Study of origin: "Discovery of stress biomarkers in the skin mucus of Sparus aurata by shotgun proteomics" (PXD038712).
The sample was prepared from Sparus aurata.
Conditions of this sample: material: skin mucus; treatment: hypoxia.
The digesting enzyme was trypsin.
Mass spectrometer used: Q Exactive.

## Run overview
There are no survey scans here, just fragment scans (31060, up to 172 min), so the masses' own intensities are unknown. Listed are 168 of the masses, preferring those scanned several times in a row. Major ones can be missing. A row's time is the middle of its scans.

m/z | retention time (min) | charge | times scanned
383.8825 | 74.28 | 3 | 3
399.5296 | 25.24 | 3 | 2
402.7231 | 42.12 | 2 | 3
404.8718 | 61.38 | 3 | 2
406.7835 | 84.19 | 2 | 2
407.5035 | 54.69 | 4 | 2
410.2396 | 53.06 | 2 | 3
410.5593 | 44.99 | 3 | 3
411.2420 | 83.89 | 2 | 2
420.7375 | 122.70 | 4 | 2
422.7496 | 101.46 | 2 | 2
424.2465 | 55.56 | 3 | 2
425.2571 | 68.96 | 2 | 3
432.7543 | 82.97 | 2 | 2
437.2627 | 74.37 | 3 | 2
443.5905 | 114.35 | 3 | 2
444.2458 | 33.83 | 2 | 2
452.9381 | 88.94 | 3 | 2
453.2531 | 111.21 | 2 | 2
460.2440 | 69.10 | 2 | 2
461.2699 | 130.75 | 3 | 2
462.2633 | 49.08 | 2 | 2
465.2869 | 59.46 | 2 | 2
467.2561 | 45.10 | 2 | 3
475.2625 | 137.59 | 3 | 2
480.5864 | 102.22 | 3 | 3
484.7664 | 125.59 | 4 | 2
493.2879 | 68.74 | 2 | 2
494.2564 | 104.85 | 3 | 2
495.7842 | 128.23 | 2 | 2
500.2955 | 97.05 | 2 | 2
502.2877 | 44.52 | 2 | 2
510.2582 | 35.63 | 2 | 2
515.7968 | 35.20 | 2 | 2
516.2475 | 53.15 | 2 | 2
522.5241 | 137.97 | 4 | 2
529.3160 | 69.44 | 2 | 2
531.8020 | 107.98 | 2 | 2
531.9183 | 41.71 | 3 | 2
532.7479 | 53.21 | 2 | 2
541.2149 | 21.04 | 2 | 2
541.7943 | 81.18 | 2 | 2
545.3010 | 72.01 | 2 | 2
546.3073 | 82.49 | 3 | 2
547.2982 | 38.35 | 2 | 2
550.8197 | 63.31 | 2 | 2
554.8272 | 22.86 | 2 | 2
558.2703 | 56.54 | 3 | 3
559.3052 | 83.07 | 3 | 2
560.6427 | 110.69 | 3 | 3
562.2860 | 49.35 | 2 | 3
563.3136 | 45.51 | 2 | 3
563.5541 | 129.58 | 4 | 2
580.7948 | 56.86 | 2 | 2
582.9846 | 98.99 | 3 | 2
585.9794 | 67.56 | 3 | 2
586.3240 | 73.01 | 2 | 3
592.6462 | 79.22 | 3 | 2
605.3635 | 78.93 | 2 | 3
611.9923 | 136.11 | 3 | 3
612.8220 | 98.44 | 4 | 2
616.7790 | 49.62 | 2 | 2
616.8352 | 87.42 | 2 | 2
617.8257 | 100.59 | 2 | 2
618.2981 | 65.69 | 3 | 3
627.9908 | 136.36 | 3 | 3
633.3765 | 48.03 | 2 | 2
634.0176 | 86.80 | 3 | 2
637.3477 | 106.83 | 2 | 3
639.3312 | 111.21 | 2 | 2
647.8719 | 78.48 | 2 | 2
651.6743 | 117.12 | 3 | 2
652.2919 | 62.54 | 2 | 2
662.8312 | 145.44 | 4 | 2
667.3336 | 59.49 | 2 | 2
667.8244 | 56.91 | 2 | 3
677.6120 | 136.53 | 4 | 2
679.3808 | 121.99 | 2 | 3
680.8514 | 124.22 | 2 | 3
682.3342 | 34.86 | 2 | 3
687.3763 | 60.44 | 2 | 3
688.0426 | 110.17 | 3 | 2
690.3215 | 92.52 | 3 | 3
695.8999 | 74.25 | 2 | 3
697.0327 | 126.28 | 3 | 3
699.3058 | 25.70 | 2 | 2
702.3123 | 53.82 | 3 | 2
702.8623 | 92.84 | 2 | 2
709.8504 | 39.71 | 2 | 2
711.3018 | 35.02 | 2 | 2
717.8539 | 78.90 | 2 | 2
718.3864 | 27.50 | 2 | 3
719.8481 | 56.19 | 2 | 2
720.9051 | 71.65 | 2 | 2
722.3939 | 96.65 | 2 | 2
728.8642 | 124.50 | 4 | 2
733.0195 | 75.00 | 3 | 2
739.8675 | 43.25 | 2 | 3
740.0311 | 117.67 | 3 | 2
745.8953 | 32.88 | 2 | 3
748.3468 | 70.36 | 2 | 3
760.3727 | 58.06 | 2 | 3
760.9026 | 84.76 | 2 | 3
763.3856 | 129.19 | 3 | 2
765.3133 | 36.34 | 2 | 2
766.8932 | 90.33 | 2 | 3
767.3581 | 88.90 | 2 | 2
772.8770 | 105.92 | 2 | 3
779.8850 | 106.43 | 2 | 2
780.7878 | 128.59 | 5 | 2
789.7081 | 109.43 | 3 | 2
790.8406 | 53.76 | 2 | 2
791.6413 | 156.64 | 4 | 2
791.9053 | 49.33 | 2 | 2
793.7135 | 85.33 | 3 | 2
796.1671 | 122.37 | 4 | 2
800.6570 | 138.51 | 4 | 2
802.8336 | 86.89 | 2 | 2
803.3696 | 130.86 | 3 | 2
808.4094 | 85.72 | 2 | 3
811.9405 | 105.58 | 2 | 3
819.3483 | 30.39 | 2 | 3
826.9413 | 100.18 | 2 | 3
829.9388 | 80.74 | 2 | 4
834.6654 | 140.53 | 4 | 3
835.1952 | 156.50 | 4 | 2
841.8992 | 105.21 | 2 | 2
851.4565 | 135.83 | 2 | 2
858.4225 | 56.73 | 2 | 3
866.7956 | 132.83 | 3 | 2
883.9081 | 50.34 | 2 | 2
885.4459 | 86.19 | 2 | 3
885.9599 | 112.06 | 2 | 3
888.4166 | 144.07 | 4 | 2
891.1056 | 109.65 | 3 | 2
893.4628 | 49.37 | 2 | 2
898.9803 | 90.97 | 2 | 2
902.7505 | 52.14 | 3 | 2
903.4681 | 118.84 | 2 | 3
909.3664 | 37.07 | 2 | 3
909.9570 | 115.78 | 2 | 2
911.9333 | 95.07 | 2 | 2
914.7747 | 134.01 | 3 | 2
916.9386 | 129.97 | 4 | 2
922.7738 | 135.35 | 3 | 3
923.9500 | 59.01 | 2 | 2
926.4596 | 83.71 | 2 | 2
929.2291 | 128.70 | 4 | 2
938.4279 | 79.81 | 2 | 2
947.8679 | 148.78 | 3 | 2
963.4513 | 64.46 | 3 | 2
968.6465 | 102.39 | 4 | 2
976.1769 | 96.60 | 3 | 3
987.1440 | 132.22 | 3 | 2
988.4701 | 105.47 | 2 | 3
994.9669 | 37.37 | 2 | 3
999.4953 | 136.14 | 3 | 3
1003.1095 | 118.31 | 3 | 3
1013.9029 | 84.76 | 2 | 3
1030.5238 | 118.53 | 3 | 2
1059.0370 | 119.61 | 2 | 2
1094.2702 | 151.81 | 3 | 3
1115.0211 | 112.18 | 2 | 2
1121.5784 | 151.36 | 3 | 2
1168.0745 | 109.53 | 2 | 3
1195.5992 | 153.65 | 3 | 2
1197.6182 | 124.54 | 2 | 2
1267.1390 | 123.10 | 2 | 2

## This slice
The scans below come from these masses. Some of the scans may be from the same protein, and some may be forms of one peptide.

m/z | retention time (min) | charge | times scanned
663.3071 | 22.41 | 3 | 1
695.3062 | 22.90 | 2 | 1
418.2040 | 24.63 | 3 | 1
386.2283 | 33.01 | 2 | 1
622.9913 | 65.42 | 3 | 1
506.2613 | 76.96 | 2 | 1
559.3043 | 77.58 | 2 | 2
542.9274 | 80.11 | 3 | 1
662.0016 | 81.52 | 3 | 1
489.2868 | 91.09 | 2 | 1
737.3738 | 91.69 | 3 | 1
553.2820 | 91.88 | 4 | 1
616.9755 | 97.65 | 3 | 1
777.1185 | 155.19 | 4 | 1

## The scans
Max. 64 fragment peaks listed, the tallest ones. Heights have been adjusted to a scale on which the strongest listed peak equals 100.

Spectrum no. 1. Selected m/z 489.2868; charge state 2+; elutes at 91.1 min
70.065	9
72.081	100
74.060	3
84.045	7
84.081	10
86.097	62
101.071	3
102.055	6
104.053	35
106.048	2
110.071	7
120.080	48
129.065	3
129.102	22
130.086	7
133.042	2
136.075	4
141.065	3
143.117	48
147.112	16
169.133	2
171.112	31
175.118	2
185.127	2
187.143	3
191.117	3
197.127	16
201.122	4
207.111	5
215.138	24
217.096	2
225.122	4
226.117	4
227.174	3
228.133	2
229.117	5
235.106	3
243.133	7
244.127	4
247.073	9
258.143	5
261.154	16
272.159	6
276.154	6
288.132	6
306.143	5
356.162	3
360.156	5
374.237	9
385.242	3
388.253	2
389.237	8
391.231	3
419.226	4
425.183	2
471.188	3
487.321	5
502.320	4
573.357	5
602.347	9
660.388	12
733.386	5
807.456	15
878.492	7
Assigned peaks: 147.112 (y1 +K) | 276.154 (y2 +E) | 389.237 (y3 +I) | 502.320 (y4 +L) | 573.357 (y5 +A) | 660.388 (y6 +S) | 807.456 (y7 +F) | 878.492 (y8 +A) | 171.112 (b2 +VA) | 129.102 (y1-H2O) | 130.086 (y1-NH3) | 258.143 (y2-H2O) | 143.117 (a2) | 185.127 (internal-AL) | 207.111 (internal-FS-CO) | 217.096 (internal-FS-H2O) | 227.174 (internal-LI) | 235.106 (internal-FS) | 272.159 (internal-SAL) | 288.132 (internal-AFS-H2O) | 306.143 (internal-AFS) | 385.242 (internal-SALI) | 419.226 (internal-FSAL) | 72.081 (immonium V) | 84.045 (immonium E-H2O) | 84.081 (immonium K-NH3) | 86.097 (immonium L/I) | 102.055 (immonium E) | 120.080 (immonium F)
First choice: VAFSALIEK
Certainty: 99%
Source protein: Complement C1q-like protein 4 (LOC115590163, A0A671VUP3)
Further peaks fit a co-eluting peptide: ELMDILNK, charge 2, m/z 488.26; its peaks: 243.133 (b2) | 261.154 (y2) | 374.237 (y3) | 487.321 (y4) | 602.347 (y5) | 733.386 (y6)

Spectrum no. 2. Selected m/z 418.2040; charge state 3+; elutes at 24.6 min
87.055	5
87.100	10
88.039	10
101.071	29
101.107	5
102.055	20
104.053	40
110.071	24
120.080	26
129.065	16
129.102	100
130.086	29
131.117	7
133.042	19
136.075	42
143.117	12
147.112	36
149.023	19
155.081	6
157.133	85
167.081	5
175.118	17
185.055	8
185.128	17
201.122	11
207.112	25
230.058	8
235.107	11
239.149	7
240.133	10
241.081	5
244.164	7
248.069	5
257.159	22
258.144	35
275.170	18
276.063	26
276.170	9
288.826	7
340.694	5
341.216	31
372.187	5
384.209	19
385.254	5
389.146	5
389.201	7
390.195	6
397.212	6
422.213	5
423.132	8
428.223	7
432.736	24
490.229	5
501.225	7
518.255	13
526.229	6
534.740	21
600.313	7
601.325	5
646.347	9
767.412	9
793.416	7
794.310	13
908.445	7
Assigned peaks: 147.112 (y1 +K) | 275.170 (y2 +Q) | 390.195 (y3 +D) | 518.255 (y4 +Q) | 646.347 (y5 +K) | 793.416 (y6 +F) | 397.212 (y6^2+) | 908.445 (y7 +D) | 534.740 (y8^2+ +C(cam)) | 185.128 (b2 +AL) | 129.102 (y1-H2O) | 130.086 (y1-NH3) | 257.159 (y2-H2O) | 258.144 (y2-NH3) | 372.187 (y3-H2O) | 501.225 (y4-NH3) | 526.229 (y8-NH3^2+) | 157.133 (a2) | 389.146 (internal-LC(cam)D) | 423.132 (internal-C(cam)DF) | 88.039 (immonium D) | 101.071 (immonium Q) | 101.107 (immonium K) | 120.080 (immonium F) | 133.042 (immonium C(cam))
First choice: ALC(cam)DFKQDQK
Certainty: 99%
Source protein: Desmoplakin (DSP, A0A671Y523)

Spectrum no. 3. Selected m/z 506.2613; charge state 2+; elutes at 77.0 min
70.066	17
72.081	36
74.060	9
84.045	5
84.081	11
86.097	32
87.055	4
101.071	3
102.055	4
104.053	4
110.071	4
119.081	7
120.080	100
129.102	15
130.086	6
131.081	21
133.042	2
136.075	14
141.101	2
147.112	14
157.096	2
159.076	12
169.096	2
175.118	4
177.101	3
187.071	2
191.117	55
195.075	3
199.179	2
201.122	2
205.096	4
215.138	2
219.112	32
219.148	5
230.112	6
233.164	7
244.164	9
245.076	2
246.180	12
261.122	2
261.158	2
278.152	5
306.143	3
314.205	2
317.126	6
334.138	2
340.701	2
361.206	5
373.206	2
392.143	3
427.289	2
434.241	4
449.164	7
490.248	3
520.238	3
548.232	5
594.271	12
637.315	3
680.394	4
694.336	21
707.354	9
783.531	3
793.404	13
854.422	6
Assigned peaks: 147.112 (y1 +K) | 246.180 (y2 +V) | 361.206 (y3 +D) | 490.248 (y4 +E) | 637.315 (y5 +F) | 694.336 (y6 +G) | 793.404 (y7 +V) | 219.112 (b2 +AF) | 129.102 (y1-H2O) | 130.086 (y1-NH3) | 191.117 (a2) | 157.096 (internal-VG) | 177.101 (internal-GF-CO) | 205.096 (internal-GF) | 245.076 (internal-ED) | 334.138 (internal-GFE) | 392.143 (internal-FED) | 449.164 (internal-GFED) | 72.081 (immonium V) | 84.045 (immonium E-H2O) | 84.081 (immonium K-NH3) | 102.055 (immonium E) | 120.080 (immonium F)
First choice: AFVGFEDVK
Certainty: 99%
Source protein: Desmoplakin (DSP, A0A671Y523)
Further peaks fit a co-eluting peptide: SAFLC(cam)GVMK, charge 2, m/z 506.75; its peaks: 159.076 (b2) | 278.152 (y2) | 306.143 (b3) | 434.241 (y4) | 594.271 (y5) | 707.354 (y6) | 854.422 (y7)

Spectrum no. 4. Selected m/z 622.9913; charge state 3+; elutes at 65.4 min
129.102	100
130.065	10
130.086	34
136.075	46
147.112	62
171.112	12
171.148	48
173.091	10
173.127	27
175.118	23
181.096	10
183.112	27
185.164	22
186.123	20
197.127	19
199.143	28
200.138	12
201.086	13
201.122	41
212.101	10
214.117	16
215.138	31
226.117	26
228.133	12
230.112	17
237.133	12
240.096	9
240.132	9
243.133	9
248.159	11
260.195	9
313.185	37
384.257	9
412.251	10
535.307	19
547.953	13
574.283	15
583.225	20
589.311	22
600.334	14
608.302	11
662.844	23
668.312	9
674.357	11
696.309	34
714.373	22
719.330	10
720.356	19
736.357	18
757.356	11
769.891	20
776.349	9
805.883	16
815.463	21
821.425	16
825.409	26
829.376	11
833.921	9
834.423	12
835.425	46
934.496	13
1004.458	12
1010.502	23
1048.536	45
Assigned peaks: 147.112 (y1 +K) | 248.159 (y2 +T) | 589.311 (y10^2+) | 662.844 (y11^2+ +F) | 720.356 (y12^2+ +D) | 769.891 (y13^2+ +V) | 833.921 (y14^2+ +Q) | 201.122 (b2 +VT) | 129.102 (y1-H2O) | 130.086 (y1-NH3) | 825.409 (y14-NH3^2+) | 183.112 (b2-H2O) | 173.127 (a2) | 136.075 (immonium Y) | 834.423 (y14^2+ iso1)
First choice: VTQVDFPPRETVSYTK
Certainty: 90%
Source protein: Dynein cytoplasmic 1 intermediate chain 2 (DYNC1I2, A0A671YSB8)

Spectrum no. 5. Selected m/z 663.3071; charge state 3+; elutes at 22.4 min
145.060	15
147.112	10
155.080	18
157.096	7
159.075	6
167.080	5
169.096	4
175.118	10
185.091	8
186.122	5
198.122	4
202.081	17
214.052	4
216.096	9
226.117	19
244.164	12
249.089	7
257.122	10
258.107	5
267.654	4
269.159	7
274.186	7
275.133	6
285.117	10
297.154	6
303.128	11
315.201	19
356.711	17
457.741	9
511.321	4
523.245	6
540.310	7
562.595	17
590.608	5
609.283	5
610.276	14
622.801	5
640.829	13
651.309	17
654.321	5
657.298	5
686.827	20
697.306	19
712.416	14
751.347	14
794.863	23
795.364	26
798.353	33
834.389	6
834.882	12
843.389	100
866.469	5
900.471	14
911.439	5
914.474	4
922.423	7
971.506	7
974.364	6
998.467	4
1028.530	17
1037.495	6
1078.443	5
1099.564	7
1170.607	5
Assigned peaks: 175.118 (y1 +R) | 712.416 (y7) | 356.711 (y7^2+) | 914.474 (y9 +SD) | 457.741 (y9^2+) | 622.801 (y12^2+ +SQD) | 651.309 (y13^2+ +G) | 686.827 (y14^2+ +A) | 751.347 (y15^2+ +E) | 794.863 (y16^2+ +S) | 843.389 (y17^2+ +P) | 922.423 (y19^2+ +GT) | 145.060 (b2 +SG) | 202.081 (b3 +G) | 303.128 (b4 +T) | 834.389 (y17-H2O^2+) | 834.882 (y17-NH3^2+) | 285.117 (b4-H2O) | 275.133 (a4) | 657.298 (prec-H2O^3+) | 155.080 (internal-GP) | 157.096 (internal-VG) | 159.075 (internal-GT) | 167.080 (internal-PS-H2O) | 185.091 (internal-PS) | 216.096 (internal-SQ) | 258.107 (internal-EAG) | 795.364 (y16^2+ iso1)
First choice: SGGTPSEAGSQDSDGAVGPRR
Certainty: 99%
Source protein: Dynein cytoplasmic 1 intermediate chain 2 (DYNC1I2, A0A671YSB8)

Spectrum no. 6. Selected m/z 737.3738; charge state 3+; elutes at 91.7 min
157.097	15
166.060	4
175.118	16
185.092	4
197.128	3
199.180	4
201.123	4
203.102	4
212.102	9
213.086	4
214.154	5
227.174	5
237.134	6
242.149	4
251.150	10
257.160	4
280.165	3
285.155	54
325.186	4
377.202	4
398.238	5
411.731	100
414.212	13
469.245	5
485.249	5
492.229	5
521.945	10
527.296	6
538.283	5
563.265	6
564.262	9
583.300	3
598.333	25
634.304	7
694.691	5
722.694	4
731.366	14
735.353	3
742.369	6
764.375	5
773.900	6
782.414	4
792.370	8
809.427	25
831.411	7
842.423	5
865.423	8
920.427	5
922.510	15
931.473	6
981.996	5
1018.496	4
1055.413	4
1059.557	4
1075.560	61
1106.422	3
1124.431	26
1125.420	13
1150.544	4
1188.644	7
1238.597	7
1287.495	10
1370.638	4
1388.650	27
Assigned peaks: 175.118 (y1 +R) | 411.731 (y6^2+) | 469.245 (y7^2+ +D) | 583.300 (y9^2+ +VE) | 782.414 (y12^2+ +LRE) | 1388.650 (b12) | 1018.496 (b17^2+) | 773.900 (y12-NH3^2+) | 831.411 (y13-NH3^2+) | 931.473 (y15-NH3^2+) | 981.996 (y16-NH3^2+) | 213.086 (b2-H2O) | 1370.638 (b12-H2O) | 203.102 (a2) | 731.366 (prec-H2O^3+)
First choice: ETTSLDLREVEDYRNTLR
Certainty: 90%
Source protein: Desmoplakin (DSP, A0A671Y523)

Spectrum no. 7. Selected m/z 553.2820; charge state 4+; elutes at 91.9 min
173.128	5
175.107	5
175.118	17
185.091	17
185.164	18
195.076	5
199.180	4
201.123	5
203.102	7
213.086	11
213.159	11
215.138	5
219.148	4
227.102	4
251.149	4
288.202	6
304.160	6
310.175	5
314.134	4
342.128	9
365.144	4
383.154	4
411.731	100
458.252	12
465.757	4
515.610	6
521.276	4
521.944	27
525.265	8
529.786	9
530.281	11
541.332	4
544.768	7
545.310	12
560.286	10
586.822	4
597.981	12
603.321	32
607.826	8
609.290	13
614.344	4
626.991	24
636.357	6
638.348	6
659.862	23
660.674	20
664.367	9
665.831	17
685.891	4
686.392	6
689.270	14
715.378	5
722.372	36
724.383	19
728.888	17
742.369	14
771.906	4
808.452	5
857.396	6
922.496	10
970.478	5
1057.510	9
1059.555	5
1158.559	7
Assigned peaks: 175.118 (y1 +R) | 288.202 (y2 +L) | 411.731 (y6^2+) | 521.944 (y12^3+) | 560.286 (y13^3+ +D) | 597.981 (y14^3+ +L) | 626.991 (y15^3+ +S) | 660.674 (y16^3+ +T) | 213.086 (b2-H2O) | 314.134 (b3-H2O) | 203.102 (a2)
First choice: ETTSLDLREVEDYRNTLR
Certainty: 90%
Source protein: Desmoplakin (DSP, A0A671Y523)

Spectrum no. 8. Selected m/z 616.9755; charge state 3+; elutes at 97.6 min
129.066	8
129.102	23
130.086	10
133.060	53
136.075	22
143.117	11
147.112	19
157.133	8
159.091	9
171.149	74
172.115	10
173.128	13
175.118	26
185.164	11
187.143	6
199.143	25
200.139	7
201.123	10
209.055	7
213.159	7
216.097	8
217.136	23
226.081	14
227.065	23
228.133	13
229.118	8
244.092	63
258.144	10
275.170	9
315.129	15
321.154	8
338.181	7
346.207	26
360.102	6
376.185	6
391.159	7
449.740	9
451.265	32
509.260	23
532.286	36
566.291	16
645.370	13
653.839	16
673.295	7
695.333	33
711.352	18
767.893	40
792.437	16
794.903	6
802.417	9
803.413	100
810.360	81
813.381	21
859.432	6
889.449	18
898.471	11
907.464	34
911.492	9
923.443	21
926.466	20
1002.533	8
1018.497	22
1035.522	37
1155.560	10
Assigned peaks: 175.118 (y1 +R) | 338.181 (y2 +Y) | 451.265 (y3 +L) | 566.291 (y4 +D) | 695.333 (y5 +E) | 810.360 (y6 +D) | 923.443 (y7 +I) | 653.839 (y10^2+ +RNL) | 711.352 (y11^2+ +D) | 767.893 (y12^2+ +L) | 803.413 (y13^2+ +A) | 244.092 (b2 +DQ) | 315.129 (b3 +A) | 813.381 (b7) | 926.466 (b8 +L) | 321.154 (y2-NH3) | 794.903 (y13-NH3^2+) | 226.081 (b2-H2O) | 227.065 (b2-NH3) | 216.097 (a2) | 898.471 (a8) | 200.139 (internal-NL-CO) | 201.123 (internal-LD-CO) | 228.133 (internal-NL) | 229.118 (internal-LD) | 360.102 (internal-DED) | 136.075 (immonium Y)
First choice: DQALDRNLIDEDLYR
Certainty: 99%
Source protein: Desmoplakin (DSP, A0A671Y523)
Further peaks fit a co-eluting peptide: VVQDFLWAQK, charge 2, m/z 617.34; its peaks: 147.112 (y1) | 199.143 (b2) | 275.170 (y2) | 346.207 (y3) | 532.286 (y4) | 645.370 (y5) | 792.437 (y6) | 907.464 (y7) | 1035.522 (y8)

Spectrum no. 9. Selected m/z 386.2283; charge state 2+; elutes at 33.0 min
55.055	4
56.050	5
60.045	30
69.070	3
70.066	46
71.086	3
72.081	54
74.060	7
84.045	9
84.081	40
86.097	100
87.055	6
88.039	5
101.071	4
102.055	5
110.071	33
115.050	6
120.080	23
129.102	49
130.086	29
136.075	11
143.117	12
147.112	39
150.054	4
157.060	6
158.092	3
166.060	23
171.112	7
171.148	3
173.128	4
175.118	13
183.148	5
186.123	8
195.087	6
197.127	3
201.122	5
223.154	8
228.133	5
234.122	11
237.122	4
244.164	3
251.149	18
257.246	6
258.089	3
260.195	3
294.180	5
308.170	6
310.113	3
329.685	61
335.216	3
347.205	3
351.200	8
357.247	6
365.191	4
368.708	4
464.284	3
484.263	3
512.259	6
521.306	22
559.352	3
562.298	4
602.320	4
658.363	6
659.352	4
Assigned peaks: 147.112 (y1 +K) | 294.180 (y2 +F) | 351.200 (y3 +G) | 464.284 (y4 +I) | 521.306 (y5 +G) | 658.363 (y6 +H) | 329.685 (y6^2+) | 251.149 (b2 +IH) | 308.170 (b3 +G) | 129.102 (y1-H2O) | 130.086 (y1-NH3) | 223.154 (a2) | 143.117 (internal-GI-CO) | 171.112 (internal-GI) | 195.087 (internal-HG) | 228.133 (internal-GIG) | 365.191 (internal-HGIG) | 84.081 (immonium K-NH3) | 86.097 (immonium L/I) | 110.071 (immonium H) | 120.080 (immonium F)
First choice: IHGIGFK
Certainty: 99%
Source protein: Large ribosomal subunit protein eL31 (RPL31, A0A671WEN6)

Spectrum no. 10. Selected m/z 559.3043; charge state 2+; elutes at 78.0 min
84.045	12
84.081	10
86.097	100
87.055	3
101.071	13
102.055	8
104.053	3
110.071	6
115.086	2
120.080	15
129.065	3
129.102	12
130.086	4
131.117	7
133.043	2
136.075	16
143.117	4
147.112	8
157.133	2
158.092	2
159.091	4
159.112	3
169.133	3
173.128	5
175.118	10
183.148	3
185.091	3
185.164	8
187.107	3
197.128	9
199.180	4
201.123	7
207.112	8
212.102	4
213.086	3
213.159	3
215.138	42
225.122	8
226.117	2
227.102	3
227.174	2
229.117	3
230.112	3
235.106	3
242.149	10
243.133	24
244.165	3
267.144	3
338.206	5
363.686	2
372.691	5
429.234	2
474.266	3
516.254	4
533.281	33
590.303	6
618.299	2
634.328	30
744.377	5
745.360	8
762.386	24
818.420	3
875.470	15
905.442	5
Assigned peaks: 147.112 (y1 +K) | 590.303 (y6) | 818.420 (y8 +DI) | 187.107 (b2 +VS) | 129.102 (y1-H2O) | 130.086 (y1-NH3) | 159.112 (a2) | 212.102 (internal-ATG-H2O) | 230.112 (internal-ATG) | 429.234 (internal-SLDI) | 84.081 (immonium K-NH3) | 86.097 (immonium L/I)
First choice: VSLDIDVATGK
Certainty: 50%
Source protein: Ig-like domain-containing protein (LOC115579705, A0A671WZ22), if the peptide is right

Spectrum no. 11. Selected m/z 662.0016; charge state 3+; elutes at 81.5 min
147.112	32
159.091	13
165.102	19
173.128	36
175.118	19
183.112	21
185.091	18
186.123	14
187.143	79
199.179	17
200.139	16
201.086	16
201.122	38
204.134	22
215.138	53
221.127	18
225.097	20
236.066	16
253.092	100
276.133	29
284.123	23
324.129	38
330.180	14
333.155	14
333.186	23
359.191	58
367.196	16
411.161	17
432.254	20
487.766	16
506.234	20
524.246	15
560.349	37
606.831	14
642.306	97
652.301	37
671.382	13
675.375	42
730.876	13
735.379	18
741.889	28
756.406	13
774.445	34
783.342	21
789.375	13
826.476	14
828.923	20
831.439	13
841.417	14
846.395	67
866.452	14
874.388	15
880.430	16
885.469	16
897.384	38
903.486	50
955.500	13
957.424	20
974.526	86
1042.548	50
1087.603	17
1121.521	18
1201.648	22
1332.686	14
Assigned peaks: 175.118 (y1 +R) | 333.186 (y3 +TG) | 432.254 (y4 +V) | 560.349 (y5 +K) | 675.375 (y6 +D) | 774.445 (y7 +V) | 903.486 (y8 +E) | 974.526 (y9 +A) | 487.766 (y9^2+) | 1087.603 (y10 +I) | 1201.648 (y11 +N) | 1332.686 (y12 +M) | 730.876 (y13^2+ +Q) | 866.452 (y16^2+ +ASI) | 253.092 (b2 +DH) | 324.129 (b3 +A) | 411.161 (b4 +S) | 524.246 (b5 +I) | 652.301 (b6 +Q) | 783.342 (b7 +M) | 897.384 (b8 +N) | 885.469 (y8-H2O) | 506.234 (b5-H2O) | 225.097 (a2) | 173.128 (internal-SI-CO) | 183.112 (internal-SI-H2O) | 201.086 (internal-AE) | 201.122 (internal-SI)
First choice: DHASIQMNIAEVDKVTGR
Certainty: 99%
Source protein: 40S ribosomal protein S21 (RPS21, A0A671U2A1)

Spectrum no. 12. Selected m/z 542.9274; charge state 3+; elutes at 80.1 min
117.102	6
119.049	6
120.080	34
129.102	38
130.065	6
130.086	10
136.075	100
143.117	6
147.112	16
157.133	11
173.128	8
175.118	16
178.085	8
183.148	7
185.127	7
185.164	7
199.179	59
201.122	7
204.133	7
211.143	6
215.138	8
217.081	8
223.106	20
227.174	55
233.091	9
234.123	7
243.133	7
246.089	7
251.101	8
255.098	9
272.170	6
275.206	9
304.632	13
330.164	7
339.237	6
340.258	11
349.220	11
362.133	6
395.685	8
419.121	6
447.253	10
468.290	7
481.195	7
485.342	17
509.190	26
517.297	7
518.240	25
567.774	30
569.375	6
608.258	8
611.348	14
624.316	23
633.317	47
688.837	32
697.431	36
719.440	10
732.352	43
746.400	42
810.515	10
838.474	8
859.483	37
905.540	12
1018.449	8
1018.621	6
Assigned peaks: 175.118 (y1 +R) | 517.297 (y3 +RW) | 518.240 (y8^2+) | 567.774 (y9^2+ +V) | 624.316 (y10^2+ +L) | 688.837 (y11^2+ +E) | 732.352 (y12^2+ +S) | 251.101 (b2 +YS) | 1018.449 (y8-NH3) | 233.091 (b2-H2O) | 362.133 (b3-H2O) | 223.106 (a2) | 330.164 (internal-SEL) | 136.075 (immonium Y)
First choice: YSELVGQMSDRWR
Certainty: 99%
Source protein: Desmoplakin (DSP, A0A671Y523)

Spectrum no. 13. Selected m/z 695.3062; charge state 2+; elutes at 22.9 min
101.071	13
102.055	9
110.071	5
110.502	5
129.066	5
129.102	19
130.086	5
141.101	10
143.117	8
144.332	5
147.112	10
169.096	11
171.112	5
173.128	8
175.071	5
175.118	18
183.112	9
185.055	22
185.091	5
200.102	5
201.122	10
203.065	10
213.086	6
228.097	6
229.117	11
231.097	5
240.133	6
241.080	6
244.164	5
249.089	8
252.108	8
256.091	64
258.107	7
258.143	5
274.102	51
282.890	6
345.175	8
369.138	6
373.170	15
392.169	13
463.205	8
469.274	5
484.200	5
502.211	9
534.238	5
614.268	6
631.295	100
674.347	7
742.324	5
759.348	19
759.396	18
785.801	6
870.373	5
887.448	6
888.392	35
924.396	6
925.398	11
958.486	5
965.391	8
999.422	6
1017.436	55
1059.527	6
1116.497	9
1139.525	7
Assigned peaks: 175.118 (y1 +R) | 392.169 (y3 +GC(cam)) | 463.205 (y4 +A) | 534.238 (y5 +A) | 631.295 (y6 +P) | 759.348 (y7 +Q) | 888.392 (y8 +E) | 1017.436 (y9 +E) | 1116.497 (y10 +V) | 203.065 (b2 +DS) | 274.102 (b3 +A) | 373.170 (b4 +V) | 502.211 (b5 +E) | 614.268 (y6-NH3) | 742.324 (y7-NH3) | 999.422 (y9-H2O) | 185.055 (b2-H2O) | 256.091 (b3-H2O) | 484.200 (b5-H2O) | 175.071 (a2) | 345.175 (a4) | 129.066 (internal-AG) | 141.101 (internal-PA-CO) | 143.117 (internal-AV-CO) | 169.096 (internal-PA) | 171.112 (internal-AV) | 200.102 (internal-AAG) | 201.122 (internal-VE-CO) | 229.117 (internal-VE) | 240.133 (internal-PAA) | 258.107 (internal-EQ) | 258.143 (internal-SAV) | 101.071 (immonium Q) | 102.055 (immonium E)
First choice: DSAVEEQPAAGC(cam)R
Certainty: 99%
Source protein: Spondin-1 (SPON1, A0A671UFC6)

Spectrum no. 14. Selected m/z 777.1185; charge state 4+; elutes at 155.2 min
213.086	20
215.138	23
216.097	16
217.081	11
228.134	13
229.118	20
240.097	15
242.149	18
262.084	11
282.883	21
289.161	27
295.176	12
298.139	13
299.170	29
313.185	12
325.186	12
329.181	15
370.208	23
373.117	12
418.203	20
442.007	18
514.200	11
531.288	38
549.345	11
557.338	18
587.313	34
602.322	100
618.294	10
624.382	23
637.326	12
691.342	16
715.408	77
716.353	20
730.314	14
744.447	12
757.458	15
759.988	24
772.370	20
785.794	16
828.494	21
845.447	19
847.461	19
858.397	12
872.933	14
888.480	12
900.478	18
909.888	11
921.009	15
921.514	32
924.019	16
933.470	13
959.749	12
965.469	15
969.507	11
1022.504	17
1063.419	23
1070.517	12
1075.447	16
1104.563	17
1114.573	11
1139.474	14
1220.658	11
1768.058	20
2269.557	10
Assigned peaks: 289.161 (y2 +NR) | 418.203 (y3 +E) | 531.288 (y4 +L) | 602.322 (y5 +A) | 715.408 (y6 +I) | 828.494 (y7 +L) | 933.470 (y16^2+) | 1075.447 (b20^2+) | 1139.474 (b21^2+ +Q) | 299.170 (internal-LGQ) | 329.181 (internal-QSL)
First choice: MSTSKSN(deam)MSDLGQSLYAM(ox)AEQLIALENR
Certainty: 70%
Close rivals: MSTSKSNMSDLGQ(deam)SLYAM(ox)AEQLIALENR, probability 5%; MSTSKSNMSDLGQSLYAM(ox)AEQLIALENR via the M+1 peak, probability 5%
Source protein: Complement C1q-like protein 4 (LOC115590163, A0A671VUP3)

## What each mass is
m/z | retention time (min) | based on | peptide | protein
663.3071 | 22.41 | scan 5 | SGGTPSEAGSQDSDGAVGPRR | DYNC1I2
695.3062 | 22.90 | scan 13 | DSAVEEQPAAGC(cam)R | SPON1
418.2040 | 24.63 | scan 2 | ALC(cam)DFKQDQK | DSP
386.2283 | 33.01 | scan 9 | IHGIGFK | RPL31
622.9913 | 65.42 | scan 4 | VTQVDFPPRETVSYTK | DYNC1I2
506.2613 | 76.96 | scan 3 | AFVGFEDVK | DSP
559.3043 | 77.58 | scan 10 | VSLDIDVATGK (uncertain) | Ig-like domain-containing protein (A0A671WZ22), if the peptide is right
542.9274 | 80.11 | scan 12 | YSELVGQMSDRWR | DSP
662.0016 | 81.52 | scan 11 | DHASIQMNIAEVDKVTGR | RPS21
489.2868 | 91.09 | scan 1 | VAFSALIEK | Complement C1q-like protein 4 (A0A671VUP3)
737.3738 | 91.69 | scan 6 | ETTSLDLREVEDYRNTLR | DSP
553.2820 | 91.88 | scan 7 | ETTSLDLREVEDYRNTLR | DSP
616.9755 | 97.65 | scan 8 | DQALDRNLIDEDLYR | DSP
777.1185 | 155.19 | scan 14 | MSTSKSN(deam)MSDLGQSLYAM(ox)AEQLIALENR (uncertain) | Complement C1q-like protein 4 (A0A671VUP3)

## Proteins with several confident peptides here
- Scans 1 and 14: 2 peptides of Complement C1q-like protein 4 (LOC115590163, A0A671VUP3). These scans cover residues 1-28 and 39-47 of its 168 residues.
- Scans 2, 3, 6, 7, 8 and 12: 5 peptides of Desmoplakin (DSP, A0A671Y523). These scans cover residues 466-475, 803-820, 864-876, 1991-2005 and 2541-2549 of its 2715 residues.
- Scans 4 and 5: 2 peptides of Dynein cytoplasmic 1 intermediate chain 2 (DYNC1I2, A0A671YSB8). These scans cover residues 85-105 and 115-130 of its 558 residues.